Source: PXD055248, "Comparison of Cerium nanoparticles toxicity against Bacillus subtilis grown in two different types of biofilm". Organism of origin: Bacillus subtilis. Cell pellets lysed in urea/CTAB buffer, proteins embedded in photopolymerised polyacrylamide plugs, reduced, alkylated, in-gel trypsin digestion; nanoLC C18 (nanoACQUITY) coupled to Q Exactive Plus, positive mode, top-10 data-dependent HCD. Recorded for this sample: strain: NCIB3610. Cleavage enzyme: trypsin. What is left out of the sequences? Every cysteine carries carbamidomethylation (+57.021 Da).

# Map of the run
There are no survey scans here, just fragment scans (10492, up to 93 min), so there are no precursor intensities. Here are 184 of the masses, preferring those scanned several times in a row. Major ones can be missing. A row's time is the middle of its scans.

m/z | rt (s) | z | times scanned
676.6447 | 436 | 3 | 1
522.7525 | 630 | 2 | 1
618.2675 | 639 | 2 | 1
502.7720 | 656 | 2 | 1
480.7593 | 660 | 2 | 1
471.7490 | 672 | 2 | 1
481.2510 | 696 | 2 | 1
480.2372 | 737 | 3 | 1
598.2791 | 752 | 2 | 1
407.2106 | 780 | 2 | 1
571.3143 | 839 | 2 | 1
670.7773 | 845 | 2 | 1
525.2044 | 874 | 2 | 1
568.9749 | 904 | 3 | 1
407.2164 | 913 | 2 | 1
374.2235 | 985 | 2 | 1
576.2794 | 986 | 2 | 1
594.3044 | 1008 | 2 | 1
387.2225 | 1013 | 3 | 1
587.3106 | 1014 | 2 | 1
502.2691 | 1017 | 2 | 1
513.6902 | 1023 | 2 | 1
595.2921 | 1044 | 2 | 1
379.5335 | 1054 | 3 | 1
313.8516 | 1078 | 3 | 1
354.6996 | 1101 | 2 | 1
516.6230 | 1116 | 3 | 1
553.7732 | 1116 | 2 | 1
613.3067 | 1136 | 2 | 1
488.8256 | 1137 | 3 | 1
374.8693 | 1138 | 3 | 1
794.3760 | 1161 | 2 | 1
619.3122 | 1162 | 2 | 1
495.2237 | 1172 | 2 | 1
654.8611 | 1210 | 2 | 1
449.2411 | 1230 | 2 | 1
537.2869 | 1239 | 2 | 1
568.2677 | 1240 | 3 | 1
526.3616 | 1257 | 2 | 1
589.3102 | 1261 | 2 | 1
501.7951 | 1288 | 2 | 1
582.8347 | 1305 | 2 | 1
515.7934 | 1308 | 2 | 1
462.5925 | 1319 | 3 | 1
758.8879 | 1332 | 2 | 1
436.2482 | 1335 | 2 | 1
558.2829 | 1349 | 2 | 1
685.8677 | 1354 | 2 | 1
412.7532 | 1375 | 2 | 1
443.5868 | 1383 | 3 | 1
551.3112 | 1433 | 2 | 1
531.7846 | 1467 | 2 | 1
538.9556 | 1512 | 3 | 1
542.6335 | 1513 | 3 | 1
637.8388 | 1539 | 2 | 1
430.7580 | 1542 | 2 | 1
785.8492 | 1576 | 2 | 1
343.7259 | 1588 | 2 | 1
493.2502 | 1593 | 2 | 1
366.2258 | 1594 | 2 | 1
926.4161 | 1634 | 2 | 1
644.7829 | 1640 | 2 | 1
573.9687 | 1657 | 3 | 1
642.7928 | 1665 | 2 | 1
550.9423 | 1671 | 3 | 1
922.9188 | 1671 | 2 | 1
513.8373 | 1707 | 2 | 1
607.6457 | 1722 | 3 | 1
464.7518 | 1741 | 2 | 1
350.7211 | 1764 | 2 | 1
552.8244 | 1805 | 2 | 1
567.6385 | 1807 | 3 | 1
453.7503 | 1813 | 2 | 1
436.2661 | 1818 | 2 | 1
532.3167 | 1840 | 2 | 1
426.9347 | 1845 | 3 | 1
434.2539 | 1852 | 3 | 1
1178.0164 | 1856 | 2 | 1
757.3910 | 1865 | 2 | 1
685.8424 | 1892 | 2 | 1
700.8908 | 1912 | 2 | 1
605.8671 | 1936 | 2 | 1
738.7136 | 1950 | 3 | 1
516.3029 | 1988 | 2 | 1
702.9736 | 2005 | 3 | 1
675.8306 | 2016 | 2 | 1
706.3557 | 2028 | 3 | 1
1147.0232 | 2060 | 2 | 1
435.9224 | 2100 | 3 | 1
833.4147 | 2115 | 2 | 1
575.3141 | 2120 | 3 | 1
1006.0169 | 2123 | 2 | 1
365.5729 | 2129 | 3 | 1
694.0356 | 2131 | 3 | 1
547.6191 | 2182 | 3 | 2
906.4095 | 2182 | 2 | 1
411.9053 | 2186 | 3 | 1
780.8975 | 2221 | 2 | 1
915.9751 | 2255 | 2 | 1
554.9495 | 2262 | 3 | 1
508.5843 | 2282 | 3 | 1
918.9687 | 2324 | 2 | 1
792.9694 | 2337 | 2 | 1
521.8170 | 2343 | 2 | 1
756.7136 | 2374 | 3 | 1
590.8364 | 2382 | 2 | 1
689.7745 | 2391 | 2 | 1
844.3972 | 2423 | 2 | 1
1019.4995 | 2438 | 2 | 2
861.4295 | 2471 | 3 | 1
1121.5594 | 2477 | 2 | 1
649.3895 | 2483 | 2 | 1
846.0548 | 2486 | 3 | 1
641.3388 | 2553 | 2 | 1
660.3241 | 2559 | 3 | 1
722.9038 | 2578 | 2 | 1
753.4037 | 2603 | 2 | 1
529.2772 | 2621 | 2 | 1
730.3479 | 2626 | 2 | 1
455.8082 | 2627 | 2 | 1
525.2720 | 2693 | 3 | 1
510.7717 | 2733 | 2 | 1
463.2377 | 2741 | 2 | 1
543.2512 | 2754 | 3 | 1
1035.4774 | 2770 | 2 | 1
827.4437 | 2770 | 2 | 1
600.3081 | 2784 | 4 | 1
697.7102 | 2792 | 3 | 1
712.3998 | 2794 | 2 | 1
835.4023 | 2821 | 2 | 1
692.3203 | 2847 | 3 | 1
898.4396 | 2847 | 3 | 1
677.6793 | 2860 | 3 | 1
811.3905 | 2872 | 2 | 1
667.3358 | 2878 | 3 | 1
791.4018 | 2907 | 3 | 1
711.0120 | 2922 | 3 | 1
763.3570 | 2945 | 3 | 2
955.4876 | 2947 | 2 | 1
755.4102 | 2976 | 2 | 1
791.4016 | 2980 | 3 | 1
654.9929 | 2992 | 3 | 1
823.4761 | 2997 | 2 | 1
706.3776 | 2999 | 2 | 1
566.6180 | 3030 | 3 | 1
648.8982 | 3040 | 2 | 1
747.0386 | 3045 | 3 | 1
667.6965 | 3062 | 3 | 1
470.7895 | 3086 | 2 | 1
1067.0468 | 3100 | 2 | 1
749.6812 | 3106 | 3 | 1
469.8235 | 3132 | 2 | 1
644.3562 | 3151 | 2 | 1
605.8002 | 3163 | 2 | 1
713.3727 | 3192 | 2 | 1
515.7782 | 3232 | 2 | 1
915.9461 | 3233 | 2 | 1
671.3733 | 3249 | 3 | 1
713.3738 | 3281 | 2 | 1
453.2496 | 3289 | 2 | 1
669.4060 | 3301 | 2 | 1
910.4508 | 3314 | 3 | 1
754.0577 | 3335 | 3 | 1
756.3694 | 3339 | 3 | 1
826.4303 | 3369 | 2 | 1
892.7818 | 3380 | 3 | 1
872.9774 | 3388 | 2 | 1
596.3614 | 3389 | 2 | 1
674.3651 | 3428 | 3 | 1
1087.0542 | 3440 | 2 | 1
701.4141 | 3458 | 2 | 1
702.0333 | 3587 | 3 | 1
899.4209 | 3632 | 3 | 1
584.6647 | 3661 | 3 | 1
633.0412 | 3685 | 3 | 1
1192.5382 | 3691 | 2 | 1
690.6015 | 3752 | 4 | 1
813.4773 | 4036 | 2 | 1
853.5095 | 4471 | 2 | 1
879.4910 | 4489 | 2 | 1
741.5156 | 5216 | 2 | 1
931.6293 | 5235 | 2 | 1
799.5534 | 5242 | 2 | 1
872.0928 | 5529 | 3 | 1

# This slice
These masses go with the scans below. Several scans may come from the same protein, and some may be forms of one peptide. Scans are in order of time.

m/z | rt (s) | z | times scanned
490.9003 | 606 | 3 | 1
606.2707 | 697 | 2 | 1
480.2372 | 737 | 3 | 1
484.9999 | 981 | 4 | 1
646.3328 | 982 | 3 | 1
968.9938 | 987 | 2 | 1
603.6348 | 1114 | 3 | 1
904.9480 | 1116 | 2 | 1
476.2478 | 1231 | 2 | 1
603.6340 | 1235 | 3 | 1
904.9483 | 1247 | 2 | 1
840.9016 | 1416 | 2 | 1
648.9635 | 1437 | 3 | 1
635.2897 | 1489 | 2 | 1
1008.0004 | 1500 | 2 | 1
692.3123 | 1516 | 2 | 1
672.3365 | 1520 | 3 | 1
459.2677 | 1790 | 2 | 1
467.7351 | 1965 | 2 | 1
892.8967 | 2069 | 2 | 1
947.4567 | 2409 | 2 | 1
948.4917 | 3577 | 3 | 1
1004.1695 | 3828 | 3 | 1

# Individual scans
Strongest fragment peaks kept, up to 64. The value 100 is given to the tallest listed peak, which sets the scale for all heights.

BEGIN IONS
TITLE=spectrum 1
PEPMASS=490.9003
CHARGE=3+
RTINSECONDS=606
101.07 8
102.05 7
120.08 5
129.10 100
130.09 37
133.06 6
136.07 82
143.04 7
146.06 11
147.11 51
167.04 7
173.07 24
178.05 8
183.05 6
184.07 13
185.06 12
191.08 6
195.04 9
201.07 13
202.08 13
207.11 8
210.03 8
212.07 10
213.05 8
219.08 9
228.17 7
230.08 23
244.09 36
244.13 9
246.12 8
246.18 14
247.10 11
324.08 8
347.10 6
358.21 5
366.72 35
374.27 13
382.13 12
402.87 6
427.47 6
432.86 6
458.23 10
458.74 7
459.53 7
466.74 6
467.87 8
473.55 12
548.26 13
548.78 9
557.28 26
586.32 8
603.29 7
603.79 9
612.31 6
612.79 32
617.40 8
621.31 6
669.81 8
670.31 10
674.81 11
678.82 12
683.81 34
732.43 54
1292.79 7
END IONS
Fragment ions: y1 = 147.11, y2 = 246.18, y3 = 374.27, y5 = 617.40, y6 = 732.43, y6++ = 366.72, y8++ = 557.28, y9++ = 621.31, y10++ = 678.82, b2 = 230.08, y1-H2O = 129.10, y1-NH3 = 130.09, y2-H2O = 228.17, y6-NH3++ = 358.21, y7-H2O++ = 466.74, y8-NH3++ = 548.78, y9-H2O++ = 612.31, y9-NH3++ = 612.79, y10-H2O++ = 669.81, y10-NH3++ = 670.31, b2-H2O = 212.07, b2-NH3 = 213.05, a2 = 202.08, int(DQ) = 244.09, int(DK) = 244.13, imm. Q = 101.07, imm. Y = 136.07
Plausible peptides:
* NDQYW(+31.99)DKDKVK, probable, 90%

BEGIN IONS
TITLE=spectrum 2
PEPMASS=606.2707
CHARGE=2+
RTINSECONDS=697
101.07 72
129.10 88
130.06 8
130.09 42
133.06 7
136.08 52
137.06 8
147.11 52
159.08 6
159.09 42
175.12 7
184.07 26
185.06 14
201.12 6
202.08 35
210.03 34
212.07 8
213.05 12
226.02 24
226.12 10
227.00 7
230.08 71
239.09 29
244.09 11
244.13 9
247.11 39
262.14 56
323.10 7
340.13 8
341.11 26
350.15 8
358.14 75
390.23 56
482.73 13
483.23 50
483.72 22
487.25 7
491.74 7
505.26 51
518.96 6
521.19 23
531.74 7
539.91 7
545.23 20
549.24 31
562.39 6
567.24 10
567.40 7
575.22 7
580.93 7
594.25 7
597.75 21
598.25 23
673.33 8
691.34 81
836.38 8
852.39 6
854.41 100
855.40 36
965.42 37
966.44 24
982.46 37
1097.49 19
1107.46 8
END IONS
Relative to scan 1, the neutral mass is about 259.15 Da lighter. The peaks in common include that scan's b2 and y1. Shifted by that mass, divided by the ion's charge: that scan's y9++ to 491.74 (y7++ here), y10++ to 549.24 (y8++ here).
Fragment ions: y1 = 147.11, y2 = 262.14, y3 = 390.23, y4 = 505.26, y5 = 691.34, y6 = 854.41, y7 = 982.46, y7++ = 491.74, y8 = 1097.49, y8++ = 549.24, b2 = 230.08, b3 = 358.14, b4 = 521.19, y1-H2O = 129.10, y1-NH3 = 130.09, y2-H2O = 244.13, y4-H2O = 487.25, y5-H2O = 673.33, y6-H2O = 836.38, y7-NH3 = 965.42, y7-H2O++ = 482.73, y7-NH3++ = 483.23, b2-H2O = 212.07, b2-NH3 = 213.05, b3-H2O = 340.13, b3-NH3 = 341.11, a2 = 202.08, parent-NH3++ = 597.75, int(YW) = 350.15, int(WDKD) = 545.23, imm. Q = 101.07, imm. Y = 136.08, imm. W = 159.09, parent-NH3++ isotope = 598.25
Plausible peptides:
* NDQYWDKDK, secure, 99%

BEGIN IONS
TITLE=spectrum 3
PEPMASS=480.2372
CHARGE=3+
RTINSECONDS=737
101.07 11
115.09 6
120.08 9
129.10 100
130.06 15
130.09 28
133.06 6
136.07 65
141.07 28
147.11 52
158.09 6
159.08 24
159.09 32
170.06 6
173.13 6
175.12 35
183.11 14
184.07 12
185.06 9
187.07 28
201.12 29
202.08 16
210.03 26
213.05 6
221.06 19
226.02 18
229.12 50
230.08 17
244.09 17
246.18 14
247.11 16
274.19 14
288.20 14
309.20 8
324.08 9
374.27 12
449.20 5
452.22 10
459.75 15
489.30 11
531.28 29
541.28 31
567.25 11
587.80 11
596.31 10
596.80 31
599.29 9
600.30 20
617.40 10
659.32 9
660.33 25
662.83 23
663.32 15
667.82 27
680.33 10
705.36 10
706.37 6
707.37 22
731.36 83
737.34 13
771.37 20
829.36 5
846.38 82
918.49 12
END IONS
Against scan 1, this peptide measures about 31.99 Da lighter. The peaks in common include scan 1's b2, y1, y2, y3 and y5. Shifted by that mass, divided by the ion's charge: that scan's y8++ to 541.28, y10++ to 662.83.
Fragment ions: y1 = 147.11, y2 = 246.18, y3 = 374.27, y4 = 489.30, y5 = 617.40, y5++ = 309.20, y7 = 918.49, y7++ = 459.75, y8++ = 541.28, y10++ = 662.83, b2 = 230.08, y1-H2O = 129.10, y1-NH3 = 130.09, y9-H2O++ = 596.31, y9-NH3++ = 596.80, b2-NH3 = 213.05, a2 = 202.08, imm. Q = 101.07, imm. Y = 136.07, imm. W = 159.09
Plausible peptides:
* NDQYWDKDKVK, secure, 99%

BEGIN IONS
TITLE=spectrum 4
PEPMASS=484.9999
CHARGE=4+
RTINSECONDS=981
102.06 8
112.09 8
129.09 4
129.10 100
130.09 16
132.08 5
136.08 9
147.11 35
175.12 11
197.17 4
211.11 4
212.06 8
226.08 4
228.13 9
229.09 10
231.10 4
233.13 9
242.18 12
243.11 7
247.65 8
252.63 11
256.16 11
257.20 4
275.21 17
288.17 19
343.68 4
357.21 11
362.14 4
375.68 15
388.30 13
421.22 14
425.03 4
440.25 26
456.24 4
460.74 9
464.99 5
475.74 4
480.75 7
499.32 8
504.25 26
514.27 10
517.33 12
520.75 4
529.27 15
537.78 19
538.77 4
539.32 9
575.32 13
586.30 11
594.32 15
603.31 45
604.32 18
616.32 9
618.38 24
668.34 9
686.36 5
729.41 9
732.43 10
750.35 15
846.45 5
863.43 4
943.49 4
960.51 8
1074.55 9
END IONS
Fragment ions: y1 = 147.11, y2 = 275.21, y3 = 388.30, y4 = 517.33, y5 = 618.38, y6 = 732.43, y7 = 846.45, y8 = 960.51, y8++ = 480.75, y9 = 1074.55, y9++ = 537.78, y10++ = 594.32, b2 = 242.18, b3 = 357.21, b4 = 504.25, b4++ = 252.63, b5 = 603.31, b6 = 750.35, b6++ = 375.68, b7 = 863.43, y1-H2O = 129.10, y1-NH3 = 130.09, y4-H2O = 499.32, y8-NH3 = 943.49, y9-NH3++ = 529.27, b5-CH4SO = 539.32, int(IN) = 228.13, int(NN) = 229.09, int(TE) = 231.10, int(DM(+15.99)V) = 362.14, imm. E = 102.06
Plausible peptides:
* KIDM(+15.99)VM(+15.99)INNNNTELKK, secure, 99%

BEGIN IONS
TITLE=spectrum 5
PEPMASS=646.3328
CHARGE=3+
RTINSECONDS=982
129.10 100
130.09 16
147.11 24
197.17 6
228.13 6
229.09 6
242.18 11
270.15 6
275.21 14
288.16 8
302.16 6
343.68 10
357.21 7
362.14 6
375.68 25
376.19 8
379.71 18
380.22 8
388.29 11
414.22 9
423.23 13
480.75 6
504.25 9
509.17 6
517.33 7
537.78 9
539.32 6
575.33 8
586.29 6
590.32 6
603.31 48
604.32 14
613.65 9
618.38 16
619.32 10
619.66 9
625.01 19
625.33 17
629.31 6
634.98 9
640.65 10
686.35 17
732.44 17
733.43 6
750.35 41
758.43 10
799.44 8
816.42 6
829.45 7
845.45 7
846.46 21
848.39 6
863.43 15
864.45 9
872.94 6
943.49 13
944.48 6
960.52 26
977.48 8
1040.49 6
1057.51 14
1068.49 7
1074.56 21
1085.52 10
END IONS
Same neutral mass as scan 4, at another charge and at about the same time. Shared peaks include that scan's y4, y5, y6, y7, y8, y8++, y9 and y9++.
Fragment ions: y1 = 147.11, y2 = 275.21, y3 = 388.29, y4 = 517.33, y5 = 618.38, y6 = 732.44, y7 = 846.46, y8 = 960.52, y8++ = 480.75, y9 = 1074.56, y9++ = 537.78, y14++ = 848.39, b2 = 242.18, b3 = 357.21, b4 = 504.25, b5 = 603.31, b5++ = 302.16, b6 = 750.35, b6++ = 375.68, b7 = 863.43, b8 = 977.48, y1-H2O = 129.10, y1-NH3 = 130.09, y7-NH3 = 829.45, y8-NH3 = 943.49, y9-NH3 = 1057.51, b5-CH4SO = 539.32, b5-NH3 = 586.29, b6-CH4SO = 686.35, parent-NH3+++ = 640.65, int(IN) = 228.13, int(NN) = 229.09, int(DM(+15.99)V) = 362.14, int(DM(+15.99)VM(+15.99)) = 509.17
Plausible peptides:
* KIDM(+15.99)VM(+15.99)INNNNTELKK, secure, 99%

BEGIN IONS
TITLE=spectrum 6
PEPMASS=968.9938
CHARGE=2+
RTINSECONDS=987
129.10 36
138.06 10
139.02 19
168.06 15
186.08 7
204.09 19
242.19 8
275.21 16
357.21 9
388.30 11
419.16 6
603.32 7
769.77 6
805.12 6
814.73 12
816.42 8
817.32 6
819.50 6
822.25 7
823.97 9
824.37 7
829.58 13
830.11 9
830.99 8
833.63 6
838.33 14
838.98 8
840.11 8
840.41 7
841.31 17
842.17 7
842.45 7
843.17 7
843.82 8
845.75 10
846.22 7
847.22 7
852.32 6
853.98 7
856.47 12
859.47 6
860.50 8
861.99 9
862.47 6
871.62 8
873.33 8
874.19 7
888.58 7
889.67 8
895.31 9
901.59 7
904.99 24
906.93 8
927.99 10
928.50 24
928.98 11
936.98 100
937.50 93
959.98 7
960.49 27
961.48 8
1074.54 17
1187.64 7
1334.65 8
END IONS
Same neutral mass as scan 4, in a different charge state and at about the same time. Shared peaks include that scan's b2, b3, b5, y2, y3 and y9.
Fragment ions: y2 = 275.21, y3 = 388.30, y8 = 960.49, y9 = 1074.54, y10 = 1187.64, y11 = 1334.65, b2 = 242.19, b3 = 357.21, b5 = 603.32, y1-H2O = 129.10, parent-H2O++ = 959.98
Plausible peptides:
* KIDM(+15.99)VM(+15.99)INNNNTELKK, probable, 90%

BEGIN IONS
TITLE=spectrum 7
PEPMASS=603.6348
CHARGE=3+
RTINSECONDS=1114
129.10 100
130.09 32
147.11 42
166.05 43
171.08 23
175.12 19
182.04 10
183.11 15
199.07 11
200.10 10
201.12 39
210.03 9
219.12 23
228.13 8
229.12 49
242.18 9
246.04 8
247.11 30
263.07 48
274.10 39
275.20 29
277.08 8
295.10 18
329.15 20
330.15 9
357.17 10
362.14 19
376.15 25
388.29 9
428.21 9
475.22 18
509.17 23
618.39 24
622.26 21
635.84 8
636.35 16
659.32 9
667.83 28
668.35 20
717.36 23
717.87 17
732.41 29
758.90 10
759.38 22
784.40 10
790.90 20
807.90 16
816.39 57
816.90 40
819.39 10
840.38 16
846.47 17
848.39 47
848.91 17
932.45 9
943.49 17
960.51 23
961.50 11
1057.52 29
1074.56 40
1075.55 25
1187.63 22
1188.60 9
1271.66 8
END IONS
Compared with scan 4, this peptide measures about 128.09 Da lighter. Recurring here: scan 4's y1, y2, y3, y5, y8 and y9. Shifted by that mass: that scan's b4 to 376.15 (b3 here), b5 to 475.22 (b4 here), b6 to 622.26 (b5 here).
Fragment ions: y1 = 147.11, y2 = 275.20, y3 = 388.29, y5 = 618.39, y6 = 732.41, y7 = 846.47, y8 = 960.51, y9 = 1074.56, y10 = 1187.63, y11++ = 667.83, y13++ = 790.90, y14++ = 848.39, b2 = 229.12, b3 = 376.15, b4 = 475.22, b5 = 622.26, y1-H2O = 129.10, y1-NH3 = 130.09, y8-NH3 = 943.49, y9-NH3 = 1057.52, y11-CH4SO++ = 635.84, y11-NH3++ = 659.32, a2 = 201.12, int(DM(+15.99)V) = 362.14, int(DM(+15.99)VM(+15.99)) = 509.17
Plausible peptides:
* IDM(+15.99)VM(+15.99)INNNNTELKK, secure, 99%

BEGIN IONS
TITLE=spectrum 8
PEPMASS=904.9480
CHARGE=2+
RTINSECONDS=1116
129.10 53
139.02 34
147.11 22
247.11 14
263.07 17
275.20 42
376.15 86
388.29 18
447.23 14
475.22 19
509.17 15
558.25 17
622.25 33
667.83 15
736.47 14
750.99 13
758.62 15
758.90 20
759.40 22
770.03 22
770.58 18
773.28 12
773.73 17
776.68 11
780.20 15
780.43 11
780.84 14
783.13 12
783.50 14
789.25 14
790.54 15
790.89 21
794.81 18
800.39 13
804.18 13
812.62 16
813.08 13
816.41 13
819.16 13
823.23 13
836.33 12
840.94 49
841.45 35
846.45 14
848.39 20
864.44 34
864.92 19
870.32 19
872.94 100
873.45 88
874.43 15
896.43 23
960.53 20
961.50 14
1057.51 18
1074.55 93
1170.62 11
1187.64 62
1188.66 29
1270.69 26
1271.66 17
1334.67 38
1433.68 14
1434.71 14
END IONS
Same neutral mass as scan 7, in a different charge state and at about the same time. The peaks in common include scan 7's y2, y3, y8, y9, y10, y11++, y13++ and y14++.
Fragment ions: y1 = 147.11, y2 = 275.20, y3 = 388.29, y7 = 846.45, y8 = 960.53, y9 = 1074.55, y10 = 1187.64, y11 = 1334.67, y11++ = 667.83, y13++ = 790.89, y14++ = 848.39, b3 = 376.15, b4 = 475.22, b5 = 622.25, y1-H2O = 129.10, y9-NH3 = 1057.51, y10-NH3 = 1170.62, a4 = 447.23, parent-CH4SO++ = 872.94, parent-NH3++ = 896.43, int(DM(+15.99)VM(+15.99)) = 509.17
Plausible peptides:
* IDM(+15.99)VM(+15.99)INNNNTELKK, secure, 99%

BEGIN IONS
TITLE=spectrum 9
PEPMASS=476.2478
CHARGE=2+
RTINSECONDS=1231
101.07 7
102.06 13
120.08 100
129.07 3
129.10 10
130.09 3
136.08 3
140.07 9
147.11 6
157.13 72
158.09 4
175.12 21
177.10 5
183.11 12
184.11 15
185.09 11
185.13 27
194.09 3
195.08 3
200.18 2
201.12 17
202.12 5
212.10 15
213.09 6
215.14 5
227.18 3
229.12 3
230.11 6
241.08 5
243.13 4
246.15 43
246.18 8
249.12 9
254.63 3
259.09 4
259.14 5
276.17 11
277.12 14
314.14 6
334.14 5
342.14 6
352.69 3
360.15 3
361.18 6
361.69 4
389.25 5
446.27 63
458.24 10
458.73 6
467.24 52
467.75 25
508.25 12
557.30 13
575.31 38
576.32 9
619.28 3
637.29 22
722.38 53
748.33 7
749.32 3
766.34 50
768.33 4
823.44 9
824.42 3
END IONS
Fragment ions: y1 = 175.12, y2 = 276.17, y3 = 389.25, y4 = 446.27, y5 = 575.31, y6 = 722.38, y6++ = 361.69, y7 = 823.44, b2 = 230.11, y1-NH3 = 158.09, y2-NH3 = 259.14, y5-H2O = 557.30, y6-H2O++ = 352.69, b2-H2O = 212.10, b2-NH3 = 213.09, b3-NH3 = 360.15, a1 = 101.07, a2 = 202.12, parent-H2O++ = 467.24, int(LT) = 215.14, int(TF) = 249.12, int(FE) = 277.12, int(FEG) = 334.14, imm. E = 102.06, imm. F = 120.08
Plausible peptides:
* QTFEGLTR, secure, 99%
Likely interfering peptide: ALEEFDAR [z=2] - b2 = 185.13, y2 = 246.15, y3 = 361.18, y4 = 508.25, y5 = 637.29, y6 = 766.34

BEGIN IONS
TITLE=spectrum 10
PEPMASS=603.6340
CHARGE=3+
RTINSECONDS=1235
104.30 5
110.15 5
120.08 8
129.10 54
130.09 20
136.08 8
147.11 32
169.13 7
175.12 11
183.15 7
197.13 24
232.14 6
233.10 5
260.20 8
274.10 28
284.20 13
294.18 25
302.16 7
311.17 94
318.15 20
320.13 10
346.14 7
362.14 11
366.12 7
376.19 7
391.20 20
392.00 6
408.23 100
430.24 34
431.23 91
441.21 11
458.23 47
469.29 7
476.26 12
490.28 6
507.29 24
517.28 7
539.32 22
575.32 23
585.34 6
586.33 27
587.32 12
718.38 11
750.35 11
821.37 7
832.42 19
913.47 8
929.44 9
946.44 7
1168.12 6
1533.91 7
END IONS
Compared with scan 4, this peptide measures about 128.09 Da lighter. Recurring here: scan 4's b6 and y1. Shifted by that mass: that scan's y3 to 260.20 (y2 here), y5 to 490.28 (y4 here), y8 to 832.42 (y7 here).
Fragment ions: y1 = 147.11, y2 = 260.20, y4 = 490.28, y6 = 718.38, y7 = 832.42, b5++ = 302.16, b6 = 750.35, y1-H2O = 129.10, y1-NH3 = 130.09, y5-H2O = 586.33, y8-NH3 = 929.44, b5-CH4SO = 539.32
Plausible peptides:
* KIDM(+15.99)VM(+15.99)INNNNTELK, secure, 99%

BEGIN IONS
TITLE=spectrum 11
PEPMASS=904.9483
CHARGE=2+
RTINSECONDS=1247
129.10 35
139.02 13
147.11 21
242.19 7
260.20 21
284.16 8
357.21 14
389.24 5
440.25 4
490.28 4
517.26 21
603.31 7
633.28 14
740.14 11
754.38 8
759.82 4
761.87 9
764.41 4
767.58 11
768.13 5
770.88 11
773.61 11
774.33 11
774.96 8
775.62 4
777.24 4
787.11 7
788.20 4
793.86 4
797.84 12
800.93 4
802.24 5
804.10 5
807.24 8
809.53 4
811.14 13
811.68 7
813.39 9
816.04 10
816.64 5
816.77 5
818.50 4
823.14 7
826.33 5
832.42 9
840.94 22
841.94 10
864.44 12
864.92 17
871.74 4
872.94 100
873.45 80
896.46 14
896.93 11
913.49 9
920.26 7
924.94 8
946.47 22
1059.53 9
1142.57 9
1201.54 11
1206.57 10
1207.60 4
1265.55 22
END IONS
Same neutral mass as scan 10, in a different charge state and at about the same time. The peaks in common include that scan's y1, y2, y4 and y7.
Fragment ions: y1 = 147.11, y2 = 260.20, y3 = 389.24, y4 = 490.28, y7 = 832.42, y8 = 946.47, y9 = 1059.53, y10 = 1206.57, b2 = 242.19, b3 = 357.21, b5 = 603.31, y1-H2O = 129.10, b4-CH4SO = 440.25
Plausible peptides:
* KIDM(+15.99)VM(+15.99)INNNNTELK, secure, 99%

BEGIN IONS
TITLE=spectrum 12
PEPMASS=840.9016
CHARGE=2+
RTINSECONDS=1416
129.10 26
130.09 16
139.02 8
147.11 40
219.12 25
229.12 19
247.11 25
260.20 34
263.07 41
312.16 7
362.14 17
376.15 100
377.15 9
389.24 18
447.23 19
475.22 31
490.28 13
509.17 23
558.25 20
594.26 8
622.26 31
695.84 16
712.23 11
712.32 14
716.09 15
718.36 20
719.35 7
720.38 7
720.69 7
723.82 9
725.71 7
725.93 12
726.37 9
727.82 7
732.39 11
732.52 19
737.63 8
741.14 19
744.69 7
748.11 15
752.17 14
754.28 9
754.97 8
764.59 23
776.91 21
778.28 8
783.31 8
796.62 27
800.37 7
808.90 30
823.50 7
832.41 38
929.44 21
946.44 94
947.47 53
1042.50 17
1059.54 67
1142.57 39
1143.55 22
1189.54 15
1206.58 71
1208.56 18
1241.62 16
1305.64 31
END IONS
Compared with scan 10, this peptide measures about 128.09 Da lighter. Shared peaks include that scan's y1, y2, y4 and y7. Moved by the same mass: scan 10's b6 to 622.26 (b5 here).
Fragment ions: y1 = 147.11, y2 = 260.20, y3 = 389.24, y4 = 490.28, y6 = 718.36, y7 = 832.41, y8 = 946.44, y9 = 1059.54, y10 = 1206.58, y11 = 1305.64, b2 = 229.12, b3 = 376.15, b4 = 475.22, b5 = 622.26, y1-H2O = 129.10, y1-NH3 = 130.09, y8-NH3 = 929.44, y9-NH3 = 1042.50, y10-CH4SO = 1142.57, y10-NH3 = 1189.54, b3-CH4SO = 312.16, a4 = 447.23, a5 = 594.26, parent-CH4SO++ = 808.90, int(M(+15.99)V-CO) = 219.12, int(M(+15.99)V) = 247.11, int(DM(+15.99)) = 263.07, int(DM(+15.99)V) = 362.14, int(DM(+15.99)VM(+15.99)) = 509.17
Plausible peptides:
* IDM(+15.99)VM(+15.99)INNNNTELK, secure, 99%

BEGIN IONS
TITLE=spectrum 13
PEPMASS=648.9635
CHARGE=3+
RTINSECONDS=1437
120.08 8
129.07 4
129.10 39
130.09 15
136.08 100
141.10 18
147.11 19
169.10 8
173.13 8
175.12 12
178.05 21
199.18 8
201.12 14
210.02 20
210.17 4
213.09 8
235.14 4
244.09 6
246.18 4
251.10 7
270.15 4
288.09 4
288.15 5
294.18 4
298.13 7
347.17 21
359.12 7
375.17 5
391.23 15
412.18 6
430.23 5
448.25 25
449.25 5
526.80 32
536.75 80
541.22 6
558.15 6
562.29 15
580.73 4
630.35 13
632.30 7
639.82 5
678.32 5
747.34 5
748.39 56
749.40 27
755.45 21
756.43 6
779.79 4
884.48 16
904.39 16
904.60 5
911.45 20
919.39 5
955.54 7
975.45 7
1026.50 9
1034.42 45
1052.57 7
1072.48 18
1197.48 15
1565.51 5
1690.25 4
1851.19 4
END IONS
Fragment ions: y1 = 147.11, y2 = 294.18, y3 = 391.23, y4 = 448.25, y5 = 562.29, y7 = 748.39, y8 = 911.45, y9 = 1026.50, b2 = 347.17, b6 = 747.34, b8 = 919.39, b9 = 1034.42, b10 = 1197.48, y1-H2O = 129.10, y1-NH3 = 130.09, y6-NH3 = 632.30, int(AG) = 129.07, int(AGD) = 244.09, int(AGDD) = 359.12, imm. F = 120.08, imm. Y = 136.08
Plausible peptides:
* KW(+31.99)NTNAGDDYVSNGPFK, probable, 90%

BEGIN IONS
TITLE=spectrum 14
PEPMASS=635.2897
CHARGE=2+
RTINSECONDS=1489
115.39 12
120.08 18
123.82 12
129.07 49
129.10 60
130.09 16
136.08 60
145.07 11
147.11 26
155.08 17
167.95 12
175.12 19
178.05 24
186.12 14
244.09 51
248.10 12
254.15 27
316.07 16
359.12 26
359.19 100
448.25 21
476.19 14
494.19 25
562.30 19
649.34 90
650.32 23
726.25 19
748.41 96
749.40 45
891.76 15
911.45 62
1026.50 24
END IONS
Against scan 13, the neutral mass is about 675.30 Da lighter. Shared peaks include that scan's y1, y4, y5, y8 and y9. Shifted by that mass: scan 13's b9 to 359.12 (b4 here).
Fragment ions: y1 = 147.11, y4 = 448.25, y5 = 562.30, y6 = 649.34, y7 = 748.41, y8 = 911.45, y9 = 1026.50, b2 = 129.07, b3 = 244.09, b4 = 359.12, y1-H2O = 129.10, y1-NH3 = 130.09, int(GP) = 155.08, imm. F = 120.08, imm. Y = 136.08
Plausible peptides:
* AGDDYVSNGPFK, secure, 99%

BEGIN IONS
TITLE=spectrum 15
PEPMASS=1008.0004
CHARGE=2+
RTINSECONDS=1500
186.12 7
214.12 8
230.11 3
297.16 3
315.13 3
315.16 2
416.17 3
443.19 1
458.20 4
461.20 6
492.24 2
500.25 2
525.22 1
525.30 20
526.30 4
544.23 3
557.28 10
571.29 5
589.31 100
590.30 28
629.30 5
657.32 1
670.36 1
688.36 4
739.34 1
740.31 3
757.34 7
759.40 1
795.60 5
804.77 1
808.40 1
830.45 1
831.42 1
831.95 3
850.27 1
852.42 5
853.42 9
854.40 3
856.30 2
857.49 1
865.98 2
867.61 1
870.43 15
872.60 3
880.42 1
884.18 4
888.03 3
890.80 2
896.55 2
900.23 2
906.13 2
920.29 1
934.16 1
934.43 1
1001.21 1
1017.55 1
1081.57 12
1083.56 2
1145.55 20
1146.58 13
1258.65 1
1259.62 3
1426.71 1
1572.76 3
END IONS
Fragment ions: y4 = 492.24, y5 = 589.31, y6 = 688.36, y7 = 759.40, y8 = 830.45, y11 = 1145.55, y12 = 1258.65, y15 = 1572.76, b2 = 214.12, b3 = 315.16, b5 = 500.25, b6 = 629.30, b7 = 757.34, b8 = 870.43, b14 = 1426.71, y5-CH4SO = 525.30, y5-H2O = 571.29, y6-H2O = 670.36, b3-H2O = 297.16, b7-H2O = 739.34, b7-NH3 = 740.31, b8-H2O = 852.42, b8-NH3 = 853.42, a2 = 186.12, int(TQ) = 230.11, int(QGE) = 315.13, int(TQGE) = 416.17, int(PPTM(+15.99)) = 443.19, int(PAM(+15.99)AA) = 458.20
Plausible peptides:
* NVTQGEQIPAM(+15.99)AAVPPTM(+15.99)K, secure, 99%

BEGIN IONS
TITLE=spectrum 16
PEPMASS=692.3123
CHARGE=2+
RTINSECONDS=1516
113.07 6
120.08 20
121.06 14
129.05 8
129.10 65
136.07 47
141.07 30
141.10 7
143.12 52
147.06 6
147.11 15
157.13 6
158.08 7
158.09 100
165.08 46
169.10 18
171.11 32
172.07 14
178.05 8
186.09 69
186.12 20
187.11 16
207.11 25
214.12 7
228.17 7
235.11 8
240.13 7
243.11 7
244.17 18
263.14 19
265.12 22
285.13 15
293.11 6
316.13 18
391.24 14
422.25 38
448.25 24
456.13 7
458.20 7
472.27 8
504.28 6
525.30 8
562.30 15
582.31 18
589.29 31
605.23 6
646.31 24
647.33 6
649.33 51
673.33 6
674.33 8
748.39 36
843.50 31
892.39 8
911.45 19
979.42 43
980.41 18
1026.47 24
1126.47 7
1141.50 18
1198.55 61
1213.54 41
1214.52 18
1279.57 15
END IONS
Relative to scan 14, the neutral mass is about 114.05 Da heavier. Shared peaks include scan 14's y1, y4, y5, y6 and y8. Shifted by that mass: scan 14's b2 to 243.11 (b3 here).
Fragment ions: y1 = 147.11, y3 = 391.24, y4 = 448.25, y5 = 562.30, y6 = 649.33, y7 = 748.39, y8 = 911.45, y9 = 1026.47, y10 = 1141.50, y11 = 1198.55, b2 = 186.09, b3 = 243.11, y1-H2O = 129.10, b5-NH3 = 456.13, a2 = 158.09, imm. F = 120.08, imm. Y = 136.07
Plausible peptides:
* NAGDDYVSNGPFK, secure, 99%

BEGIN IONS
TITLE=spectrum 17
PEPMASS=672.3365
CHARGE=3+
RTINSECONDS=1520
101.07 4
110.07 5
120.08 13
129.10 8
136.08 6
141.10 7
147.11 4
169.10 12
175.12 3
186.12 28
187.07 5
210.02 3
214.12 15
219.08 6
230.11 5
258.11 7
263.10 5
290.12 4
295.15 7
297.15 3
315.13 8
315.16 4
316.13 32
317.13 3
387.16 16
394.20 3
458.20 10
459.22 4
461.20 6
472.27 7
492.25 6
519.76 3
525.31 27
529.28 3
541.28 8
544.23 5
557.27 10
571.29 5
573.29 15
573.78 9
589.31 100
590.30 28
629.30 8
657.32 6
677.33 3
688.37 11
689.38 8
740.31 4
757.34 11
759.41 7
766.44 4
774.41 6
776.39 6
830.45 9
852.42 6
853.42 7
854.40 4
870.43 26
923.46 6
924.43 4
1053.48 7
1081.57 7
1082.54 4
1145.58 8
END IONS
Same neutral mass as scan 15, at another charge and at about the same time. The peaks in common include that scan's b6, b7, b8, y4, y5, y6, y7 and y8.
Fragment ions: y1 = 147.11, y4 = 492.25, y5 = 589.31, y5++ = 295.15, y6 = 688.37, y7 = 759.41, y8 = 830.45, y11 = 1145.58, y11++ = 573.29, b2 = 214.12, b3 = 315.16, b6 = 629.30, b7 = 757.34, b8 = 870.43, y1-H2O = 129.10, y5-CH4SO = 525.31, y5-H2O = 571.29, y11-CH4SO = 1081.57, y11-CH4SO++ = 541.28, b3-H2O = 297.15, b7-NH3 = 740.31, b8-H2O = 852.42, b8-NH3 = 853.42, a2 = 186.12, int(PA-CO) = 141.10, int(PA) = 169.10, int(GE) = 187.07, int(AM(+15.99)) = 219.08, int(TQ) = 230.11, int(EQ) = 258.11, int(AM(+15.99)A) = 290.12, int(QGE) = 315.13, int(PAM(+15.99)) = 316.13, int(PAM(+15.99)AA) = 458.20, int(PAM(+15.99)AAV) = 557.27, imm. Q = 101.07
Plausible peptides:
* NVTQGEQIPAM(+15.99)AAVPPTM(+15.99)K, secure, 99%

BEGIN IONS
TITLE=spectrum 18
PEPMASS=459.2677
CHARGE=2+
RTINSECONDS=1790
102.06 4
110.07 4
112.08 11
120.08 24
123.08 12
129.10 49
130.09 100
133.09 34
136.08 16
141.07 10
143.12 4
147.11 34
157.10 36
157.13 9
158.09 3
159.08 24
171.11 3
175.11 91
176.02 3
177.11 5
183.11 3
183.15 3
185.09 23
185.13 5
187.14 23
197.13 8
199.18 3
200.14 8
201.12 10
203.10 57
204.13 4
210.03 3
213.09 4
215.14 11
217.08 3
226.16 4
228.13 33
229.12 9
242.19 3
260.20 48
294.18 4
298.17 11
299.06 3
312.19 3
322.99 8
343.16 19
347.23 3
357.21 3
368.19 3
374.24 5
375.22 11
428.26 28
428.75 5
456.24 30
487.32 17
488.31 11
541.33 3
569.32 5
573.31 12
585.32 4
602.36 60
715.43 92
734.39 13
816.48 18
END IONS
Fragment ions: y1 = 147.11, y2 = 260.20, y3 = 375.22, y4 = 488.31, y5 = 602.36, y6 = 715.43, y7 = 816.48, b2 = 203.10, y1-H2O = 129.10, y1-NH3 = 130.09, y2-H2O = 242.19, y3-H2O = 357.21, y5-NH3 = 585.32, b2-H2O = 185.09, b3-H2O = 298.17, a2 = 175.11, int(TL-CO) = 187.14, int(TL-H2O) = 197.13, int(LN-CO) = 200.14, int(IN(+0.98)-CO) = 201.12, int(TL) = 215.14, int(LN) = 228.13, int(IN(+0.98)) = 229.12, int(NIN(+0.98)) = 343.16, int(LNIN(+0.98)) = 456.24
Plausible peptides:
* TTLNIN(+0.98)IK, uncertain, 60%
* TTLN(+0.98)INIK, uncertain, 40%
The site of the modification is ambiguous.

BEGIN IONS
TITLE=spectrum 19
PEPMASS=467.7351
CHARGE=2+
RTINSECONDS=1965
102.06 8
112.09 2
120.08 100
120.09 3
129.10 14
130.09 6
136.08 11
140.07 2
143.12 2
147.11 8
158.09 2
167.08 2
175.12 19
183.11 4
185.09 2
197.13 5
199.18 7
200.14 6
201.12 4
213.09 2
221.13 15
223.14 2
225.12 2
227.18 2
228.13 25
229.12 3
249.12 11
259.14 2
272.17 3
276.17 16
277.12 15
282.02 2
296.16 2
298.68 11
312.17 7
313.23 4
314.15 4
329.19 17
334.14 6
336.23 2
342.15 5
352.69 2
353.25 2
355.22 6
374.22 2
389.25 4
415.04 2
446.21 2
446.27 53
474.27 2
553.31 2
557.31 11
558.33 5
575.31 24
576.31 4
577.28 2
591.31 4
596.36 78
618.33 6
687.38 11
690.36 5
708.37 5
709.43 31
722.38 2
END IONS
Against scan 9, this peptide measures about 17.03 Da lighter. The peaks in common include that scan's y1, y2, y3, y4, y5 and y6. Shifted by that mass: that scan's b2 to 213.09.
Fragment ions: y1 = 175.12, y2 = 276.17, y3 = 389.25, y4 = 446.27, y5 = 575.31, y6 = 722.38, b2 = 213.09, y1-NH3 = 158.09, y2-NH3 = 259.14, y5-H2O = 557.31, y6-H2O++ = 352.69, b3-H2O = 342.15, a2 = 185.09, int(FEG) = 334.14, imm. E = 102.06, imm. R-NH3 = 112.09, imm. F = 120.08
Plausible peptides:
* (-17.03)-QTFEGLTR, secure, 99%

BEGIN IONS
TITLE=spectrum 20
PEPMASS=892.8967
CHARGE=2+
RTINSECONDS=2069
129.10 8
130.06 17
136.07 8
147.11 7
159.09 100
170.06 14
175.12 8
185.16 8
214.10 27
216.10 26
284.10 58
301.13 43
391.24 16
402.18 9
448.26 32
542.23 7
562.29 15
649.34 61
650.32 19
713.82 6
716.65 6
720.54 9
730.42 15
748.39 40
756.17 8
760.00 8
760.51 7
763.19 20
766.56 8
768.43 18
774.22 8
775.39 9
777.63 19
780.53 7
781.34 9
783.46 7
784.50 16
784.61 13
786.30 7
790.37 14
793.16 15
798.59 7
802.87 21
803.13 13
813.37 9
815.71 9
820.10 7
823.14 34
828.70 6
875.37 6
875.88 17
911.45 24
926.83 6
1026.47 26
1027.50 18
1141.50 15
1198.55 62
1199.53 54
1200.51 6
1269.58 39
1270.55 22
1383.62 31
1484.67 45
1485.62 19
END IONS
Relative to scan 16, this peptide measures about 401.17 Da heavier. The peaks in common include scan 16's y4, y5, y6, y7, y8, y9, y10 and y11.
Fragment ions: y1 = 147.11, y3 = 391.24, y4 = 448.26, y5 = 562.29, y6 = 649.34, y7 = 748.39, y8 = 911.45, y9 = 1026.47, y10 = 1141.50, y11 = 1198.55, y12 = 1269.58, y13 = 1383.62, y14 = 1484.67, b2 = 301.13, b3 = 402.18, y1-H2O = 129.10, b2-NH3 = 284.10, int(NT) = 216.10, imm. Y = 136.07, imm. W = 159.09
Plausible peptides:
* WNTNAGDDYVSNGPFK, secure, 99%

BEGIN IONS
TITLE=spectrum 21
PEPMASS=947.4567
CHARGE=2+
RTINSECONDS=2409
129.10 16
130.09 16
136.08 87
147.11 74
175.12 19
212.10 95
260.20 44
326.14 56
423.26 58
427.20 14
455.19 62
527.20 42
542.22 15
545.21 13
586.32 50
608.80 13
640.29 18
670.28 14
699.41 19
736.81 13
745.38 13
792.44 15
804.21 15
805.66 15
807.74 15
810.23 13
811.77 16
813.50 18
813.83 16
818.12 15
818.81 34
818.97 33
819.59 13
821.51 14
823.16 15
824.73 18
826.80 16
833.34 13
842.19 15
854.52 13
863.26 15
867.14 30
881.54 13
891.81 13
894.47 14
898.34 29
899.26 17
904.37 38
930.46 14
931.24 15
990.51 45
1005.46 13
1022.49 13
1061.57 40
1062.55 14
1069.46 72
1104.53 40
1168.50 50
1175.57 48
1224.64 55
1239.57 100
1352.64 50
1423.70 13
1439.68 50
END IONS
Fragment ions: y1 = 147.11, y2 = 260.20, y3 = 423.26, y4 = 586.32, y5 = 699.41, y8 = 1061.57, y9 = 1224.64, b2 = 212.10, b3 = 326.14, b4 = 455.19, b5 = 542.22, b6 = 670.28, b7 = 833.34, b8 = 904.37, y1-H2O = 129.10, y1-NH3 = 130.09, a4 = 427.20, imm. Y = 136.08
Plausible peptides:
* PNNESQYAYQLYYIK, secure, 99%

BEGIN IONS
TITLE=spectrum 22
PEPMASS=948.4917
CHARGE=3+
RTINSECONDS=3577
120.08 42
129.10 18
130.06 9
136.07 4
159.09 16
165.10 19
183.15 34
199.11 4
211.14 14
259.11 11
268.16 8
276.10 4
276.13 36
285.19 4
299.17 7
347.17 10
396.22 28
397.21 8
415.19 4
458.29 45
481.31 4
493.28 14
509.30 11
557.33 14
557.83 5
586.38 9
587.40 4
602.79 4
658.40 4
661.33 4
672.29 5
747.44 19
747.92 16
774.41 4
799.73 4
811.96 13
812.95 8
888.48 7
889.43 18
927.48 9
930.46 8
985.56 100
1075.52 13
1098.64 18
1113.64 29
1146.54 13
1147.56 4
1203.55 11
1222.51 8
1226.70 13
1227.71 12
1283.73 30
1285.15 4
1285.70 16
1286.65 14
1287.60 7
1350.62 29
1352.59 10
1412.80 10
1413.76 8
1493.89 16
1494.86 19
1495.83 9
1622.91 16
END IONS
Fragment ions: y4 = 458.29, y6 = 658.40, y9 = 985.56, y9++ = 493.28, y10 = 1098.64, y11 = 1226.70, y12 = 1283.73, y14++ = 747.44, b6 = 661.33, b7 = 774.41, b8 = 889.43, b9 = 1075.52, b10 = 1146.54, b12 = 1350.62, y1-H2O = 129.10, y15-H2O = 1622.91, int(PL-CO) = 183.15, int(PT) = 199.11, int(PL) = 211.14, int(PLG) = 268.16, int(FQ) = 276.13, int(LGQ) = 299.17, int(FQA) = 347.17, int(PLGQ) = 396.22, imm. F = 120.08, imm. W = 159.09
Plausible peptides:
* KFQAGELDWAGM(+15.99)PLGQLPTESLPTLK, probable, 90%

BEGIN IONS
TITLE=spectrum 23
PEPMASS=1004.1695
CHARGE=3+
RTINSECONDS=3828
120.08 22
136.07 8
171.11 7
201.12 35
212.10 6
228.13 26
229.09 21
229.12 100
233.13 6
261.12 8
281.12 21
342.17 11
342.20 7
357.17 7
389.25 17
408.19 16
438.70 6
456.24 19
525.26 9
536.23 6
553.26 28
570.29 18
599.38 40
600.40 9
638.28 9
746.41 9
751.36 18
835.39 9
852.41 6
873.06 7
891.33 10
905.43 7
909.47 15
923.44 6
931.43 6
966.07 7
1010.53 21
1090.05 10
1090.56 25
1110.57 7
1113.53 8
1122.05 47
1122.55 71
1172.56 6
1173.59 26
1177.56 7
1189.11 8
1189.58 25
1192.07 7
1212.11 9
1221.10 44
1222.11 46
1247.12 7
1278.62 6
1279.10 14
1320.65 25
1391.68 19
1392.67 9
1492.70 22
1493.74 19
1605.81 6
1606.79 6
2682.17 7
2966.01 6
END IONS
Fragment ions: y3 = 389.25, y5 = 599.38, y6 = 746.41, y7 = 909.47, y8 = 1010.53, y9 = 1173.59, y10 = 1320.65, y11 = 1391.68, y13 = 1605.81, y18++ = 1122.05, y19++ = 1172.56, y20++ = 1221.10, b2 = 229.12, b3 = 342.20, b4 = 456.24, b5 = 570.29, y18-CH4SO++ = 1090.05, y18-NH3++ = 1113.53, y20-H2O++ = 1212.11, b5-NH3 = 553.26, b7-NH3 = 751.36, a2 = 201.12, int(NP) = 212.10, int(LN) = 228.13, int(NN) = 229.09, int(PY) = 261.12, int(ELN) = 357.17, int(PYF) = 408.19, imm. F = 120.08, imm. Y = 136.07, y18++ isotope = 1122.55
Plausible peptides:
* VELNNPTPYFTELTAFYTYM(+15.99)PINKK, secure, 99%

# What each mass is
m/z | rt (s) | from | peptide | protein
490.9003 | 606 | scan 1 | NDQYW(+31.99)DKDKVK | oppA
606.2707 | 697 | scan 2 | NDQYWDKDK | oppA
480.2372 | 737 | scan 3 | NDQYWDKDKVK | oppA
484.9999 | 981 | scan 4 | KIDM(+15.99)VM(+15.99)INNNNTELKK | oppA
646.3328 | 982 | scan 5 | KIDM(+15.99)VM(+15.99)INNNNTELKK | oppA
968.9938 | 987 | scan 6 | KIDM(+15.99)VM(+15.99)INNNNTELKK | oppA
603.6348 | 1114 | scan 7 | IDM(+15.99)VM(+15.99)INNNNTELKK | oppA
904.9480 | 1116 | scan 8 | IDM(+15.99)VM(+15.99)INNNNTELKK | oppA
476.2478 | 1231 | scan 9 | QTFEGLTR | oppA
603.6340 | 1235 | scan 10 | KIDM(+15.99)VM(+15.99)INNNNTELK | oppA
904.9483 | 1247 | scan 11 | KIDM(+15.99)VM(+15.99)INNNNTELK | oppA
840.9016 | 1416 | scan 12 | IDM(+15.99)VM(+15.99)INNNNTELK | oppA
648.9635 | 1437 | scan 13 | KW(+31.99)NTNAGDDYVSNGPFK | oppA
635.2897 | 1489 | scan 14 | AGDDYVSNGPFK | oppA
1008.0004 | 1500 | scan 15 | NVTQGEQIPAM(+15.99)AAVPPTM(+15.99)K | a variant or close relative of oppA
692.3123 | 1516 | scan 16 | NAGDDYVSNGPFK | oppA
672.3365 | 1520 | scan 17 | NVTQGEQIPAM(+15.99)AAVPPTM(+15.99)K | a variant or close relative of oppA
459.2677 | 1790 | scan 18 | TTLNIN(+0.98)IK (site uncertain) | oppA
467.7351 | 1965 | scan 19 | (-17.03)-QTFEGLTR | oppA
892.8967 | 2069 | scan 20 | WNTNAGDDYVSNGPFK | oppA
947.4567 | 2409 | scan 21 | PNNESQYAYQLYYIK | oppA
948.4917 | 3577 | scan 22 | KFQAGELDWAGM(+15.99)PLGQLPTESLPTLK | oppA
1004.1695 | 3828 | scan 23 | VELNNPTPYFTELTAFYTYM(+15.99)PINKK | a variant or close relative of oppA

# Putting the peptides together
- Scans 1, 2, 3, 4, 5, 6, 7, 8, 9, 10, 11, 12, 13, 14, 15, 16, 17, 18, 19, 20, 21, 22 and 23: 16 peptides of Oligopeptide-binding protein OppA (oppA, P24141) or of its close relatives.